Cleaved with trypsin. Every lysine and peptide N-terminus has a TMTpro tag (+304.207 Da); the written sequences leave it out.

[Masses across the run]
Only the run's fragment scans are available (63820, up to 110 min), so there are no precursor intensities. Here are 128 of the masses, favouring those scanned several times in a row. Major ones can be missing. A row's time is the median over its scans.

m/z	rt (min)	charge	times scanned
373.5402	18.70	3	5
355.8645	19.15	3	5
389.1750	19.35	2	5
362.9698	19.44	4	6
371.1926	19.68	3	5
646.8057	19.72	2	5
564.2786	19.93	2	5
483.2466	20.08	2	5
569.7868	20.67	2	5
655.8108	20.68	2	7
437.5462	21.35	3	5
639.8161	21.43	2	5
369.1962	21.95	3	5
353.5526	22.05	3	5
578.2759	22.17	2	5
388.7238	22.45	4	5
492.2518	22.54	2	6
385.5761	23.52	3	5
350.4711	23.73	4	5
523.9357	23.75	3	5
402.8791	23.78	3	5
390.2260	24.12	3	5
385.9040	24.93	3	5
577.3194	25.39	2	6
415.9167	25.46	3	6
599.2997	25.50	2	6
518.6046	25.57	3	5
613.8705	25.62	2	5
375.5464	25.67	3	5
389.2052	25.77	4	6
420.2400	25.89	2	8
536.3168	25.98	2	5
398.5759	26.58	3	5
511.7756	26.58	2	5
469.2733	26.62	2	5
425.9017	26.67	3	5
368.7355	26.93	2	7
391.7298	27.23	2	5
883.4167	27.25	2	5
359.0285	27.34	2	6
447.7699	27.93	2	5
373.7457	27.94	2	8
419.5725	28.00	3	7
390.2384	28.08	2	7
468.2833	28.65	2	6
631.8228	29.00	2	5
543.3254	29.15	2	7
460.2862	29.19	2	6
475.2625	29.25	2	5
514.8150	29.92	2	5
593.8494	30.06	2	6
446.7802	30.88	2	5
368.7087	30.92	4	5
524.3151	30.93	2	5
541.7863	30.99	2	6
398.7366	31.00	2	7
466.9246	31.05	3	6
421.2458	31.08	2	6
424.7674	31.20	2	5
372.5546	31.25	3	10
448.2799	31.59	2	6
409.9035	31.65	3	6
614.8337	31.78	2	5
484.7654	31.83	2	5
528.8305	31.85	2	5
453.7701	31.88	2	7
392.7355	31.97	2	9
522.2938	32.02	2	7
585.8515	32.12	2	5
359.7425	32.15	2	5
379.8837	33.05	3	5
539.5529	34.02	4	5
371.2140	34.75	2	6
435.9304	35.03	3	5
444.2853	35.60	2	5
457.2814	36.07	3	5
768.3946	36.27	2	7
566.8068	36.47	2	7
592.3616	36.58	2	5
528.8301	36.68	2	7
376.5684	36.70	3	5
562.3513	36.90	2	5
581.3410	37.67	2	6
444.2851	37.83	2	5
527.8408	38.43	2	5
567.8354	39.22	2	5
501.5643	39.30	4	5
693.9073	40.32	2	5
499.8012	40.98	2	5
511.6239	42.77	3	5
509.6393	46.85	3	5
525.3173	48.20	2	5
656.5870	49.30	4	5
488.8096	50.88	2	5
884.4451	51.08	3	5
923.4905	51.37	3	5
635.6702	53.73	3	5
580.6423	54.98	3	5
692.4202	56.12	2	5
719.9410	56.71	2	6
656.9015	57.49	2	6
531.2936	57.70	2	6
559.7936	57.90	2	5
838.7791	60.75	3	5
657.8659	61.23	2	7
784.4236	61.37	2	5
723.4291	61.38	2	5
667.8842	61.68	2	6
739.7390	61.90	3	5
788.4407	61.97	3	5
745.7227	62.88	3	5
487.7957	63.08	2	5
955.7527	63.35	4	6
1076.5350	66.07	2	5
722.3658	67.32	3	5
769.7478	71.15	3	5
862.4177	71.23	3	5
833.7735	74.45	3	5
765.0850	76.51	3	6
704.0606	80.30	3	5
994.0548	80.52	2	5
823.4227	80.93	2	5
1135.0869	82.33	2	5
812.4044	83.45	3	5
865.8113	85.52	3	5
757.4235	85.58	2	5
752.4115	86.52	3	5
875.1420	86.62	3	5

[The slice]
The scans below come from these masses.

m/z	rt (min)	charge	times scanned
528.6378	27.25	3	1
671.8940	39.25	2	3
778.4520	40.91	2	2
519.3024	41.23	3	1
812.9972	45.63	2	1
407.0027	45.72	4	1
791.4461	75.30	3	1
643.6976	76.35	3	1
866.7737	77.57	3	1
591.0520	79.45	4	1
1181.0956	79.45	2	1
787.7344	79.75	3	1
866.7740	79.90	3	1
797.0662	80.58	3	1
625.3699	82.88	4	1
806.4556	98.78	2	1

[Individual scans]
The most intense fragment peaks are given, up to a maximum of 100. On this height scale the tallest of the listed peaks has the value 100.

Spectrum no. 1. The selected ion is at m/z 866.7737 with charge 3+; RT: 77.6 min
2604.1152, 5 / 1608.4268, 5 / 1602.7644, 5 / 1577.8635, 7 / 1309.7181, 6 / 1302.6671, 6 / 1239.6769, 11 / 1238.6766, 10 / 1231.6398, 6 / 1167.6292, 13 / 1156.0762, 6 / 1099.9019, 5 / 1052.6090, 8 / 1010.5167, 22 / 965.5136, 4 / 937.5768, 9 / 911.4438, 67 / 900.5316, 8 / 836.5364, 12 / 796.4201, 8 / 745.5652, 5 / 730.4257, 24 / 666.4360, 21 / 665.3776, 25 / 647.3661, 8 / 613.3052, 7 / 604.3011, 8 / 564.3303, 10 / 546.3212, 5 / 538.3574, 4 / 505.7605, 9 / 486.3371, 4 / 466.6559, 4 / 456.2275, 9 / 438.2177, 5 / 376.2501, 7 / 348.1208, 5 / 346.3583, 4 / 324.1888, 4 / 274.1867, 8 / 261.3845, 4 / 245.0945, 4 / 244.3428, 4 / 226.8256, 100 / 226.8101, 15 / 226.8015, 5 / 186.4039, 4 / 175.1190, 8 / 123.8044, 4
Peak assignments:
175.1190	y1+ +R
274.1867	y2+ +V
486.3371	y4+ +LV
730.4257	y6+ +PM[Oxidation]
900.5316	y8+ +GL
1231.6398	y11+ +DDT
1302.6671	y12+ +A
376.2501	b1+ +A
564.3303	b3+ +ST
665.3776	b4+ +T
796.4201	b5+ +M
911.4438	b6+ +D
1010.5167	b7+ +V
836.5364	y8-CH4SO+
937.5768	y9-CH4SO+
1052.6090	y10-CH4SO+
1167.6292	y11-CH4SO+
1238.6766	y12-CH4SO+
546.3212	b3-H2O+
647.3661	b4-H2O+
348.1208	int TMD
1239.6769	y12-CH4SO+ M+1
Putative peptide: ASTTMDVQSAADDTGLPM[Oxidation]LVVR (very high)

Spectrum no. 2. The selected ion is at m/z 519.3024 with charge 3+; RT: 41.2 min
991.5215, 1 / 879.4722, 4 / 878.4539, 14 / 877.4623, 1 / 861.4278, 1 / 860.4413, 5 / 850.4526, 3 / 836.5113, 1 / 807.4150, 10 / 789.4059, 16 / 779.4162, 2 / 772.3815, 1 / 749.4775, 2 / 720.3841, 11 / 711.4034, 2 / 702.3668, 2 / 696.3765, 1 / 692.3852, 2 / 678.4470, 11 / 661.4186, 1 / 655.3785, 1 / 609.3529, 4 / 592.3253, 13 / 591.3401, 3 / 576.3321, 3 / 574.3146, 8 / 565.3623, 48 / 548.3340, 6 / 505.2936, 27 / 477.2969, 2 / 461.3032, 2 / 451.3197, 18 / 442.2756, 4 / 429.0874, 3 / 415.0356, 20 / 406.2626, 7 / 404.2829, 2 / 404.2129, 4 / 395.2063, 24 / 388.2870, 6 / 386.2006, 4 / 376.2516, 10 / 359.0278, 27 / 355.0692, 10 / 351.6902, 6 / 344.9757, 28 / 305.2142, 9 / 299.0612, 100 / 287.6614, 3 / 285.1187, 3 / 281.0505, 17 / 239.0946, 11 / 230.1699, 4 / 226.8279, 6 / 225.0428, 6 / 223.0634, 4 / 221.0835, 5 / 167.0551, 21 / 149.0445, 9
Peak assignments:
451.3197	y1+ +K
565.3623	y2+ +N
678.4470	y3+ +I
749.4775	y4+ +A
836.5113	y5+ +S
376.2516	b1+ +A
505.2936	b2+ +E
592.3253	b3+ +S
720.3841	b4+ +Q
807.4150	b5+ +S
878.4539	b6+ +A
548.3340	y2-NH3+
661.4186	y3-NH3+
574.3146	b3-H2O+
702.3668	b4-H2O+
789.4059	b5-H2O+
860.4413	b6-H2O+
861.4278	b6-NH3+
477.2969	a2+
692.3852	a4+
779.4162	a5+
850.4526	a6+
386.2006	int SAIN
305.2142	tag ion
Putative peptide: AESQSAINK (very high)

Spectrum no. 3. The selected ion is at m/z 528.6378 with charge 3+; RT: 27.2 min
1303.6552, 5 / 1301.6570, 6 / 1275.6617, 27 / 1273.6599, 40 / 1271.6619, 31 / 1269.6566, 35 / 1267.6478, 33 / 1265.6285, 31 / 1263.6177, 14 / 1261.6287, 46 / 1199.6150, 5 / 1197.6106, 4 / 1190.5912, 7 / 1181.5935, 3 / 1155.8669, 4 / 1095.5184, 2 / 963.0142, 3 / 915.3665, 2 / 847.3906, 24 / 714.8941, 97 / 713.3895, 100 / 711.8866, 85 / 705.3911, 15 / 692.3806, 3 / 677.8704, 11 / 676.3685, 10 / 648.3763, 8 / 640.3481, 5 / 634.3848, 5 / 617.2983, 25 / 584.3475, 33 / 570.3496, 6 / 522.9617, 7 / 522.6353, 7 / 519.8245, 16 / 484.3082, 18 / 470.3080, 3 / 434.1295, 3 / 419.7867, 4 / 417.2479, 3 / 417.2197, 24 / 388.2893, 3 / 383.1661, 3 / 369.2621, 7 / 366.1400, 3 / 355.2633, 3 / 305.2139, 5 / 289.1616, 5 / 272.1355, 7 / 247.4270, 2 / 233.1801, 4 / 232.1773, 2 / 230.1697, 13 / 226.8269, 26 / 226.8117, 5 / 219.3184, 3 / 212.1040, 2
Peak assignments:
289.1616	y2+ +NR
417.2197	y3+ +Q
617.2983	y5+ +AE
847.3906	y7+ +TE
369.2621	b1++ +K
419.7867	b2++ +T
484.3082	b3++ +E
519.8245	b4++ +A
584.3475	b5++ +E
648.3763	b6++ +Q
705.3911	b7++ +N
272.1355	y2-NH3+
522.6353	precursor-H2O+++
522.9617	precursor-NH3+++
305.2139	tag ion
Putative peptide: KTEAEQNR (very high)

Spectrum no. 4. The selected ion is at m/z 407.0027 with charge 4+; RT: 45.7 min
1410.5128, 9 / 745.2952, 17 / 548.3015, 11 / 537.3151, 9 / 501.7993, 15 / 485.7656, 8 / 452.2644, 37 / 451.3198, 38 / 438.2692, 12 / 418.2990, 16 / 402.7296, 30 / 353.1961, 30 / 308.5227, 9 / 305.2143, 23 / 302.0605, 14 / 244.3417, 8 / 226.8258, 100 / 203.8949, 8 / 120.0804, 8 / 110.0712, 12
Peak assignments:
451.3198	y1+ +K
353.1961	b3++ +RED
402.7296	b4++ +V
452.2644	b5++ +V
501.7993	b6++ +V
537.3151	b7++ +A
305.2143	tag ion
Putative peptide: REDVVVATK (very high)

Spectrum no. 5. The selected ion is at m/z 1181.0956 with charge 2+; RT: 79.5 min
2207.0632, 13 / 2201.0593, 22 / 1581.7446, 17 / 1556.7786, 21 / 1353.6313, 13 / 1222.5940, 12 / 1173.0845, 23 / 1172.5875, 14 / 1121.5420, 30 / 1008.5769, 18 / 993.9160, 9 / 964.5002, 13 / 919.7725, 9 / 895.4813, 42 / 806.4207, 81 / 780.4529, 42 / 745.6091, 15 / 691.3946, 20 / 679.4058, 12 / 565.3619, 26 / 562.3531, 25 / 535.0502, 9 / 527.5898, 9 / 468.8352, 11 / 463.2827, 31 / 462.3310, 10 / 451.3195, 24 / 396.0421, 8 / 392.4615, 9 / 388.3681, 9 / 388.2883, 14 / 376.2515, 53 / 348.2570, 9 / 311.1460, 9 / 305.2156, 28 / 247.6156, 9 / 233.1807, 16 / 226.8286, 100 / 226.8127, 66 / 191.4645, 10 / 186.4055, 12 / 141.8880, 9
Peak assignments:
451.3195	y1+ +K
565.3619	y2+ +N
679.4058	y3+ +N
780.4529	y4+ +T
895.4813	y5+ +D
376.2515	b1+ +A
463.2827	b2+ +S
562.3531	b3+ +V
691.3946	b4+ +E
806.4207	b5+ +D
1121.5420	b7+ +WE
1222.5940	b8+ +T
1353.6313	b9+ +M
1581.7446	b11+ +ID
348.2570	a1+
1172.5875	precursor-NH3++
305.2156	tag ion
1173.0845	precursor-NH3++ M+1
Putative peptide: ASVEDWETMIDTNNK (very high)

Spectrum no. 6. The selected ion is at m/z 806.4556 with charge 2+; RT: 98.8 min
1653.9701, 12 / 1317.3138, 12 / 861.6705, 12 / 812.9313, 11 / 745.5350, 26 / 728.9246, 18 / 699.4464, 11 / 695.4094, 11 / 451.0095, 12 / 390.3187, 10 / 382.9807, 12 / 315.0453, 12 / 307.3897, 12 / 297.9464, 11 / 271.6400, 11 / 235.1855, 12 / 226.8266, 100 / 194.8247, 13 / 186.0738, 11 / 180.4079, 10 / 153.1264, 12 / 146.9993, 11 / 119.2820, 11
Peak assignments: no ion series assigned
Putative peptide: not identified

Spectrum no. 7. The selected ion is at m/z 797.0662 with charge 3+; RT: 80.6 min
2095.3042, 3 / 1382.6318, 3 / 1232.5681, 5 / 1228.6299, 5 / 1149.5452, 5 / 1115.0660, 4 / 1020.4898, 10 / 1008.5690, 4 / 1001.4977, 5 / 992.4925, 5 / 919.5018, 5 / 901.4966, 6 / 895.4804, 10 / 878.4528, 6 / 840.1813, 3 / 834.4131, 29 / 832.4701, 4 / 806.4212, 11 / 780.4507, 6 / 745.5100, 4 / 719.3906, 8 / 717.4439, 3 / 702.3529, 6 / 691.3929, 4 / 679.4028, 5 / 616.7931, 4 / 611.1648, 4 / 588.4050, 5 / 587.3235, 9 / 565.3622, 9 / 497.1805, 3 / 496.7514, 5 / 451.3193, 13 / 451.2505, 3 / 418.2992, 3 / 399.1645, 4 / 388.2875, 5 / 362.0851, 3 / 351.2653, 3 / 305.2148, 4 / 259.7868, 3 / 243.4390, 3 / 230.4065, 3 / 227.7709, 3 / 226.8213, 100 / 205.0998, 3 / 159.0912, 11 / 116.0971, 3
Compared with scan 5, the neutral mass is about 28.00 Da heavier. Shared peaks include scan 5's y1+, y2+, y3+, y4+ and y5+. Moved by the same mass: that scan's b4+ to 719.3906, b5+ to 834.4131, b7+ to 1149.5452.
Peak assignments:
451.3193	y1+ +K
565.3622	y2+ +N
679.4028	y3+ +N
780.4507	y4+ +T
895.4804	y5+ +D
1008.5690	y6+ +I
719.3906	b4+
834.4131	b5+ +D
1020.4898	b6+ +W
1149.5452	b7+ +E
878.4528	y5-NH3+
1232.5681	b8-H2O+
691.3929	a4+
806.4212	a5+
159.0912	imm(W)
305.2148	tag ion
Putative peptide: AS[Formyl]VEDWETMIDTNNK (moderate)

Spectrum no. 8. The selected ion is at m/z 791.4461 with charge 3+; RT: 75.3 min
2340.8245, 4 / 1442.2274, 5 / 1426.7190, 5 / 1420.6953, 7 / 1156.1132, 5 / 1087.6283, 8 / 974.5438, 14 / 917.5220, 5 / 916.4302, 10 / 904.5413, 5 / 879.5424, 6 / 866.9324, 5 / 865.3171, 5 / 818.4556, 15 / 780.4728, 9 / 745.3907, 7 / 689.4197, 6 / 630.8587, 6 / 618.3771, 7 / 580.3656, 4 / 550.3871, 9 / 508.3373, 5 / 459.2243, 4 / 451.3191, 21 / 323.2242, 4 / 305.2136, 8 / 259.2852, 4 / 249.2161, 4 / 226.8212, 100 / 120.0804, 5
Peak assignments:
451.3191	y1+ +K
550.3871	y2+ +V
780.4728	y4+ +TE
879.5424	y5+ +V
618.3771	b3+ +EAL
689.4197	b4+ +A
818.4556	b5+ +E
917.5220	b6+ +V
974.5438	b7+ +G
1087.6283	b8+ +I
305.2136	tag ion
Putative peptide: EALAEVGITGM[Oxidation]TVTEVK (very high)

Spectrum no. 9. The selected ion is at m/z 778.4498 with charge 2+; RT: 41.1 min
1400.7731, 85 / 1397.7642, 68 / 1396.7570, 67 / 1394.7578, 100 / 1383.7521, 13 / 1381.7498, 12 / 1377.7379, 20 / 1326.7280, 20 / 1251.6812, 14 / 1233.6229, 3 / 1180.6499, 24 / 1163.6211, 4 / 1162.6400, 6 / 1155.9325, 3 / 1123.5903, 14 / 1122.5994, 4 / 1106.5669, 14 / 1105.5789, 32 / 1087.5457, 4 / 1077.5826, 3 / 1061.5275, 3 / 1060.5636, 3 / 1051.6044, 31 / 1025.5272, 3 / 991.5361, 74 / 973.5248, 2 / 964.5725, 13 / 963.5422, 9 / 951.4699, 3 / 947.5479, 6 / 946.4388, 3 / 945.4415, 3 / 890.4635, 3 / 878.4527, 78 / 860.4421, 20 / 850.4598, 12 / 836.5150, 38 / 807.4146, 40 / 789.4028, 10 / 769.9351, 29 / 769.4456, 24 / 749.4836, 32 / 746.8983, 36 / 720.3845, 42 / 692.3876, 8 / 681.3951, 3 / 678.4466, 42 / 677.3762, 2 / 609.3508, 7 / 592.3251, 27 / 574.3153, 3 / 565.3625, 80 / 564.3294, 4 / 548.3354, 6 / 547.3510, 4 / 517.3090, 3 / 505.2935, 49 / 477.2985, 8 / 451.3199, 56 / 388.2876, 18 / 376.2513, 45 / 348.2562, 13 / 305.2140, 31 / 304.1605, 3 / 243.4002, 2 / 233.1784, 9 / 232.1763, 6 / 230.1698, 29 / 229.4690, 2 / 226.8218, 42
Same neutral mass as scan 2, in a different charge state and at about the same time. Shared peaks include that scan's b4+, b5+, b6+, y1+, y2+, y3+, y4+ and y5+.
Peak assignments:
451.3199	y1+ +K
565.3625	y2+ +N
678.4466	y3+ +I
749.4836	y4+ +A
836.5150	y5+ +S
964.5725	y6+ +Q
1051.6044	y7+ +S
1180.6499	y8+ +E
376.2513	b1+ +A
505.2935	b2+ +E
592.3251	b3+ +S
720.3845	b4+ +Q
807.4146	b5+ +S
878.4527	b6+ +A
991.5361	b7+ +I
1105.5789	b8+ +N
547.3510	y2-H2O+
548.3354	y2-NH3+
947.5479	y6-NH3+
1162.6400	y8-H2O+
1163.6211	y8-NH3+
574.3153	b3-H2O+
789.4028	b5-H2O+
860.4421	b6-H2O+
973.5248	b7-H2O+
348.2562	a1+
477.2985	a2+
564.3294	a3+
692.3876	a4+
850.4598	a6+
963.5422	a7+
1077.5826	a8+
769.4456	precursor-H2O++
769.9351	precursor-NH3++
305.2140	tag ion
Putative peptide: AESQSAINK (very high)

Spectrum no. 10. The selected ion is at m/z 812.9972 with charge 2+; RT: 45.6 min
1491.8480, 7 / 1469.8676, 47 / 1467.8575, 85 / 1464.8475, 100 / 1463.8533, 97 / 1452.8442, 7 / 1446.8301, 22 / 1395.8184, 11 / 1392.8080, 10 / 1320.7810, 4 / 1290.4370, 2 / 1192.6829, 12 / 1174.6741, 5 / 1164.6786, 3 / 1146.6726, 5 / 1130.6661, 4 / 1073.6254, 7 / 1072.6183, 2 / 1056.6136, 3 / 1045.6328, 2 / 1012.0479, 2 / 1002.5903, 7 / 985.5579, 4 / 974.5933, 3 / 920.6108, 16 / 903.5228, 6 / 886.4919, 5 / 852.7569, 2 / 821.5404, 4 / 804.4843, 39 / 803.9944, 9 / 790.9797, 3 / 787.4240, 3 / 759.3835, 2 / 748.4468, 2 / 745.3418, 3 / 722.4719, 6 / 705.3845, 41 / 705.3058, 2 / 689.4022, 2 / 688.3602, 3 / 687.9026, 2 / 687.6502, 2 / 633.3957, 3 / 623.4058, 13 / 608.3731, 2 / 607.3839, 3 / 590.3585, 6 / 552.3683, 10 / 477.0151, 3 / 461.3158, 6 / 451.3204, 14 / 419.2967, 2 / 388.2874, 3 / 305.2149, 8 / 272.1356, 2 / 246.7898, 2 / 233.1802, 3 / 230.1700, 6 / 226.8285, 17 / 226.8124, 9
Peak assignments:
451.3204	y1+ +K
552.3683	y2+ +T
623.4058	y3+ +A
722.4719	y4+ +V
821.5404	y5+ +V
920.6108	y6+ +V
1164.6786	y8+ +ED
461.3158	b1+ +R
590.3585	b2+ +E
705.3845	b3+ +D
903.5228	b5+ +VV
1002.5903	b6+ +V
1073.6254	b7+ +A
1174.6741	b8+ +T
1146.6726	y8-H2O+
688.3602	b3-NH3+
787.4240	b4-NH3+
886.4919	b5-NH3+
985.5579	b6-NH3+
974.5933	a6+
1045.6328	a7+
803.9944	precursor-H2O++
804.4843	precursor-NH3++
305.2149	tag ion
Putative peptide: REDVVVATK (very high)

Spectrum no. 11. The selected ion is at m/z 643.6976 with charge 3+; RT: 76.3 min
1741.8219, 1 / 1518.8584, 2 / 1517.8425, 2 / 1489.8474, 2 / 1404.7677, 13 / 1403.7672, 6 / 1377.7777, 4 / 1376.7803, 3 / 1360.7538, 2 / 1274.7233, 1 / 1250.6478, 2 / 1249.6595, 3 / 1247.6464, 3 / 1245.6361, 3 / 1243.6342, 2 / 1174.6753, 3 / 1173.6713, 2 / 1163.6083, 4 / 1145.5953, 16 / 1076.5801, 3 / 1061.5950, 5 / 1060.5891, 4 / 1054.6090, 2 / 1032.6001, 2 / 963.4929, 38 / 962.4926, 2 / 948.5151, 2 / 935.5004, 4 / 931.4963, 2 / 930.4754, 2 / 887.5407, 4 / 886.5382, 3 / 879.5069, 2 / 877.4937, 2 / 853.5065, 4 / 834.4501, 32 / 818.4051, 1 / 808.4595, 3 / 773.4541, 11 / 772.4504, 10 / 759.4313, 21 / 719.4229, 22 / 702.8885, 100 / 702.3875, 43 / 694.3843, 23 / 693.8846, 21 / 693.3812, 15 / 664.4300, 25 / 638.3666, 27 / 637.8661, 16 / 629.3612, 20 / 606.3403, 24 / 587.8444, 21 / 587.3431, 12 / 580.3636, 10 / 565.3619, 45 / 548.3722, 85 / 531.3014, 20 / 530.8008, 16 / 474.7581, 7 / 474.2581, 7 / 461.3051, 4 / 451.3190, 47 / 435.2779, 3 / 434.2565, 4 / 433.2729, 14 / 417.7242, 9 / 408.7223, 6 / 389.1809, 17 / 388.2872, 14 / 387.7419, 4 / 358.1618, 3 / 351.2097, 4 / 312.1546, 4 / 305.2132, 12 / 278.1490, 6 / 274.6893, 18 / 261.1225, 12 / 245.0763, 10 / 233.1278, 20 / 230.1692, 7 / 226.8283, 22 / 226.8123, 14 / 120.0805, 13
Peak assignments:
451.3190	y1+ +K
548.3722	y2+ +P
274.6893	y2++
853.5065	y5+ +SFA
434.2565	b1+ +E
606.3403	b3+ +AT
719.4229	b4+ +I
834.4501	b5+ +D
963.4929	b6+ +E
1076.5801	b7+ +L
1163.6083	b8+ +S
1145.5953	b8-H2O+
935.5004	a6+
358.1618	int IDE
120.0805	imm(F)
305.2132	tag ion
Putative peptide: EATIDELSFAPK (very high)

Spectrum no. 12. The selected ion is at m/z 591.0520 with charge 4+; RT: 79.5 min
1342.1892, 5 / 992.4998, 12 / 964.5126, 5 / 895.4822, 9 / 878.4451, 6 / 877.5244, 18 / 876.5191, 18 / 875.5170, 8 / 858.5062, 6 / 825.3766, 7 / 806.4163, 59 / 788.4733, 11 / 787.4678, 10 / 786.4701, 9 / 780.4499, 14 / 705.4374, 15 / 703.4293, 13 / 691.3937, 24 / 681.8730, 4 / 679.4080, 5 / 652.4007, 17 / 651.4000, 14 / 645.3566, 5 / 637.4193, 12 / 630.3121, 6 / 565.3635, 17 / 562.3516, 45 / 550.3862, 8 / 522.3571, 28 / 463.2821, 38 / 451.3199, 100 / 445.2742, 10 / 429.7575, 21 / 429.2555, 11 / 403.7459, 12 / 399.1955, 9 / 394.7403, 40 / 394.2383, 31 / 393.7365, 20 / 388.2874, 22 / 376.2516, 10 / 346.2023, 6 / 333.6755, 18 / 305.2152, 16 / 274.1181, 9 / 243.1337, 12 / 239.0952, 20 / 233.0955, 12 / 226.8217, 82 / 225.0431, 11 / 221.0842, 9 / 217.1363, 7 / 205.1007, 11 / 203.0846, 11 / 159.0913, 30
The same neutral mass as scan 5, at another charge and at about the same time. Recurring here: scan 5's b3+, b4+, b5+, y1+, y2+, y3+, y4+ and y5+.
Peak assignments:
451.3199	y1+ +K
565.3635	y2+ +N
679.4080	y3+ +N
780.4499	y4+ +T
895.4822	y5+ +D
376.2516	b1+ +A
463.2821	b2+ +S
562.3516	b3+ +V
691.3937	b4+ +E
806.4163	b5+ +D
992.4998	b6+ +W
878.4451	y5-NH3+
445.2742	b2-H2O+
159.0913	imm(W)
305.2152	tag ion
Putative peptide: ASVEDWETMIDTNNK (very high)

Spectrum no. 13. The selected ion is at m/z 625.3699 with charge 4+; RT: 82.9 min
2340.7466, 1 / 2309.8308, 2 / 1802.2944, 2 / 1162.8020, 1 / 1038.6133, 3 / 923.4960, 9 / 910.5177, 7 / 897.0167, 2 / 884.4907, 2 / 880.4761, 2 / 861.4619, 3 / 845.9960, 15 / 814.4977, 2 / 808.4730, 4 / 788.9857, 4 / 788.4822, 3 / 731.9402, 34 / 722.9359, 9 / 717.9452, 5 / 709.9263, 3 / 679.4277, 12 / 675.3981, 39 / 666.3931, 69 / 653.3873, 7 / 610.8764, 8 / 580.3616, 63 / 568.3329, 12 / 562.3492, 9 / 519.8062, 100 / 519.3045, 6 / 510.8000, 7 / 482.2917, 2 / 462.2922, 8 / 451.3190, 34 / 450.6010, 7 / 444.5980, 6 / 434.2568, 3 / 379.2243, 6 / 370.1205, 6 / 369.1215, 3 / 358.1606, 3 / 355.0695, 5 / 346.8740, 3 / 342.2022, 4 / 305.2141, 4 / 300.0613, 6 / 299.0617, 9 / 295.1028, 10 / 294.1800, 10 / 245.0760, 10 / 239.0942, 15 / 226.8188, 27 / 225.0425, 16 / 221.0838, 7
Peak assignments:
451.3190	y1+ +K
580.3616	y2+ +E
679.4277	y3+ +V
808.4730	y4+ +E
923.4960	y5+ +D
434.2568	b1+ +E
462.2922	b3++ +GK
1038.6133	b4+ +D
519.8062	b4++
568.3329	b5++ +P
675.3981	b7++ +LT
731.9402	b8++ +L
788.4822	b9++ +I
845.9960	b10++ +D
910.5177	b11++ +E
562.3492	y2-H2O+
510.8000	b4-H2O++
666.3931	b7-H2O++
722.9359	b8-H2O++
245.0760	int DE
342.2022	int LID
358.1606	int IDE
653.3873	int PLTLID
305.2141	tag ion
788.9857	b9++ M+1
Putative peptide: EGKDPLTLIDEVEK (very high)

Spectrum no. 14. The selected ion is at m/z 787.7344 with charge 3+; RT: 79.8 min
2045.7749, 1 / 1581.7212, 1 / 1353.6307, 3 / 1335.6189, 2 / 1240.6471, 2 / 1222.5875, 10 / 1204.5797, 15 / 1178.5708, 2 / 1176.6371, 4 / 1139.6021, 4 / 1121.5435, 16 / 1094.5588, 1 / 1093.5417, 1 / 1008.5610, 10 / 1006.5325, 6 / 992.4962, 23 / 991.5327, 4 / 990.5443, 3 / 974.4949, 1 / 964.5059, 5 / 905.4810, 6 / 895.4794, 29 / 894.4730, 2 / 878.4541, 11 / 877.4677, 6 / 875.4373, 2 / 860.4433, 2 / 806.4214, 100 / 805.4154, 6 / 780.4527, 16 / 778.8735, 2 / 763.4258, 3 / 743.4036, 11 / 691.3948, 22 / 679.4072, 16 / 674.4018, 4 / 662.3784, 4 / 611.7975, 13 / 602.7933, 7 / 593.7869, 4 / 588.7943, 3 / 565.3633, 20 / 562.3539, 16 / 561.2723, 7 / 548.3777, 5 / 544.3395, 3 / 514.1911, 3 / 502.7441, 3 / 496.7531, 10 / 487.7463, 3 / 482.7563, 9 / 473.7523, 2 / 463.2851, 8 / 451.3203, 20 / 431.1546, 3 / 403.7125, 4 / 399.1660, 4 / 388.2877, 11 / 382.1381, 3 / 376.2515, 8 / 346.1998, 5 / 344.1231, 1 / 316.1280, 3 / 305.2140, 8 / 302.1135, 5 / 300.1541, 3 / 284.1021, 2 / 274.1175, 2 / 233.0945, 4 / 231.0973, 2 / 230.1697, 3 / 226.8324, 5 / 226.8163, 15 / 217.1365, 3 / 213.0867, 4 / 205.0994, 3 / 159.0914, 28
Same neutral mass as scan 12, at another charge and at about the same time. Shared peaks include that scan's b4+, b5+, b6+, y1+, y2+, y3+, y4+ and y5+.
Peak assignments:
451.3203	y1+ +K
565.3633	y2+ +N
679.4072	y3+ +N
780.4527	y4+ +T
895.4794	y5+ +D
1008.5610	y6+ +I
1139.6021	y7+ +M
1240.6471	y8+ +T
376.2515	b1+ +A
463.2851	b2+ +S
562.3539	b3+ +V
691.3948	b4+ +E
806.4214	b5+ +D
992.4962	b6+ +W
1121.5435	b7+ +E
1222.5875	b8+ +T
1353.6307	b9+ +M
662.3784	y3-NH3+
763.4258	y4-NH3+
877.4677	y5-H2O+
878.4541	y5-NH3+
990.5443	y6-H2O+
991.5327	y6-NH3+
544.3395	b3-H2O+
974.4949	b6-H2O+
1204.5797	b8-H2O+
1335.6189	b9-H2O+
964.5059	a6+
1093.5417	a7+
205.0994	int TM-CO
213.0867	int ET-H2O
231.0973	int ET
233.0945	int TM
274.1175	int DW-CO
302.1135	int DW
316.1280	int WE
431.1546	int EDW
159.0914	imm(W)
305.2140	tag ion
Putative peptide: ASVEDWETMIDTNNK (very high)

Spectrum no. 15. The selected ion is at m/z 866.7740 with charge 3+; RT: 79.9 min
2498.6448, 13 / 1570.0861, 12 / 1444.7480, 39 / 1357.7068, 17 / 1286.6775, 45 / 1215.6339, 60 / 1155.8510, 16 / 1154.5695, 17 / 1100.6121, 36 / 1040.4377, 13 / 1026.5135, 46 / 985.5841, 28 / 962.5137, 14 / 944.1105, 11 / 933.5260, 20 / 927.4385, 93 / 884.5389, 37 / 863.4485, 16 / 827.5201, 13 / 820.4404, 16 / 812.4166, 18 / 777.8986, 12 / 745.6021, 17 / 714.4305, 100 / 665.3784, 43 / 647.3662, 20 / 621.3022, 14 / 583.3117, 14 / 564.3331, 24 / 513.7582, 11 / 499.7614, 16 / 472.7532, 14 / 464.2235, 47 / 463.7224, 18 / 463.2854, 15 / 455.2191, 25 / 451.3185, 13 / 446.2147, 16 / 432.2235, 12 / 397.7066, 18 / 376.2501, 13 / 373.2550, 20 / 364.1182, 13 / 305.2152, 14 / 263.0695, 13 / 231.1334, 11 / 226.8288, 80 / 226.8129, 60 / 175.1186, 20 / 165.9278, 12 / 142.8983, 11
Same precursor as scan 1, but 2 min later. A modification may sit on another residue here, which would move the fragments between the two sites. Shared peaks include scan 1's b1+, b3+, b4+ and y1+.
Peak assignments:
175.1186	y1+ +R
373.2550	y3+ +VV
714.4305	y6+ +PML
827.5201	y7+ +L
884.5389	y8+ +G
985.5841	y9+ +T
1100.6121	y10+ +D
1215.6339	y11+ +D
1286.6775	y12+ +A
1357.7068	y13+ +A
1444.7480	y14+ +S
376.2501	b1+ +A
463.2854	b2+ +S
564.3331	b3+ +T
665.3784	b4+ +T
812.4166	b5+ +M[Oxidation]
927.4385	b6+ +D
1026.5135	b7+ +V
1154.5695	b8+ +Q
777.8986	y15-H2O++
647.3662	b4-H2O+
962.5137	b7-CH4SO+
263.0695	int M[Oxidation]D
364.1182	int TM[Oxidation]D
305.2152	tag ion
Putative peptide: ASTTM[Oxidation]DVQSAADDTGLPMLVVR (very high)

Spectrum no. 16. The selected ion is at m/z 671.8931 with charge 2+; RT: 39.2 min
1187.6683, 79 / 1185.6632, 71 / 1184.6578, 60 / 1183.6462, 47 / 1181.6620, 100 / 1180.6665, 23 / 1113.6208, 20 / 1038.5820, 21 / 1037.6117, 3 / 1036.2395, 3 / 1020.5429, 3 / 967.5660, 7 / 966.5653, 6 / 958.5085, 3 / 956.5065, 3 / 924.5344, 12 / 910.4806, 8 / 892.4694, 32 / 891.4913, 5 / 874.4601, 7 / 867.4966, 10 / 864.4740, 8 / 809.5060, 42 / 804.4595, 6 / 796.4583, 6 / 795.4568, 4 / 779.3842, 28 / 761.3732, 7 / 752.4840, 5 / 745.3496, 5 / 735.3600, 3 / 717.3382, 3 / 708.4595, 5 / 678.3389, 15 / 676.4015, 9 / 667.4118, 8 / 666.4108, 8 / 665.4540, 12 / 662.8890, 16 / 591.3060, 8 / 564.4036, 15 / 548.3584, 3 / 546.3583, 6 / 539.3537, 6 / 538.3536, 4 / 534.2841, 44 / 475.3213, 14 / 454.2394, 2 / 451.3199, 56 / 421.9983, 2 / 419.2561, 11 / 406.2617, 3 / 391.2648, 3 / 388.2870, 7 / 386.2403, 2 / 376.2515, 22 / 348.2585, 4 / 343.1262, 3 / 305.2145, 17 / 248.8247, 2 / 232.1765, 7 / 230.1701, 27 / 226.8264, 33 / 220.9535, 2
Peak assignments:
451.3199	y1+ +K
564.4036	y2+ +I
665.4540	y3+ +T
752.4840	y4+ +S
809.5060	y5+ +G
924.5344	y6+ +D
419.2561	b1+ +N
534.2841	b2+ +D
591.3060	b3+ +G
678.3389	b4+ +S
779.3842	b5+ +T
892.4694	b6+ +I
761.3732	b5-H2O+
874.4601	b6-H2O+
391.2648	a1+
864.4740	a6+
662.8890	precursor-H2O++
305.2145	tag ion
Putative peptide: NDGSTIK (very high)

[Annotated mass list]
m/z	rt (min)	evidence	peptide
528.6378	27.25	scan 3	KTEAEQNR
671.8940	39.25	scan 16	NDGSTIK
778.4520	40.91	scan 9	AESQSAINK
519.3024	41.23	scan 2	AESQSAINK
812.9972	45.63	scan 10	REDVVVATK
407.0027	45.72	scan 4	REDVVVATK
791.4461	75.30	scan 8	EALAEVGITGM[Oxidation]TVTEVK
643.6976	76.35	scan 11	EATIDELSFAPK
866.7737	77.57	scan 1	ASTTMDVQSAADDTGLPM[Oxidation]LVVR
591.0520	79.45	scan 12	ASVEDWETMIDTNNK
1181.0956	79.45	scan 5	ASVEDWETMIDTNNK
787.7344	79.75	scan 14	ASVEDWETMIDTNNK
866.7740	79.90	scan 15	ASTTM[Oxidation]DVQSAADDTGLPMLVVR
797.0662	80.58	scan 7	AS[Formyl]VEDWETMIDTNNK (uncertain)
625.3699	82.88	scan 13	EGKDPLTLIDEVEK
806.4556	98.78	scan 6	unassigned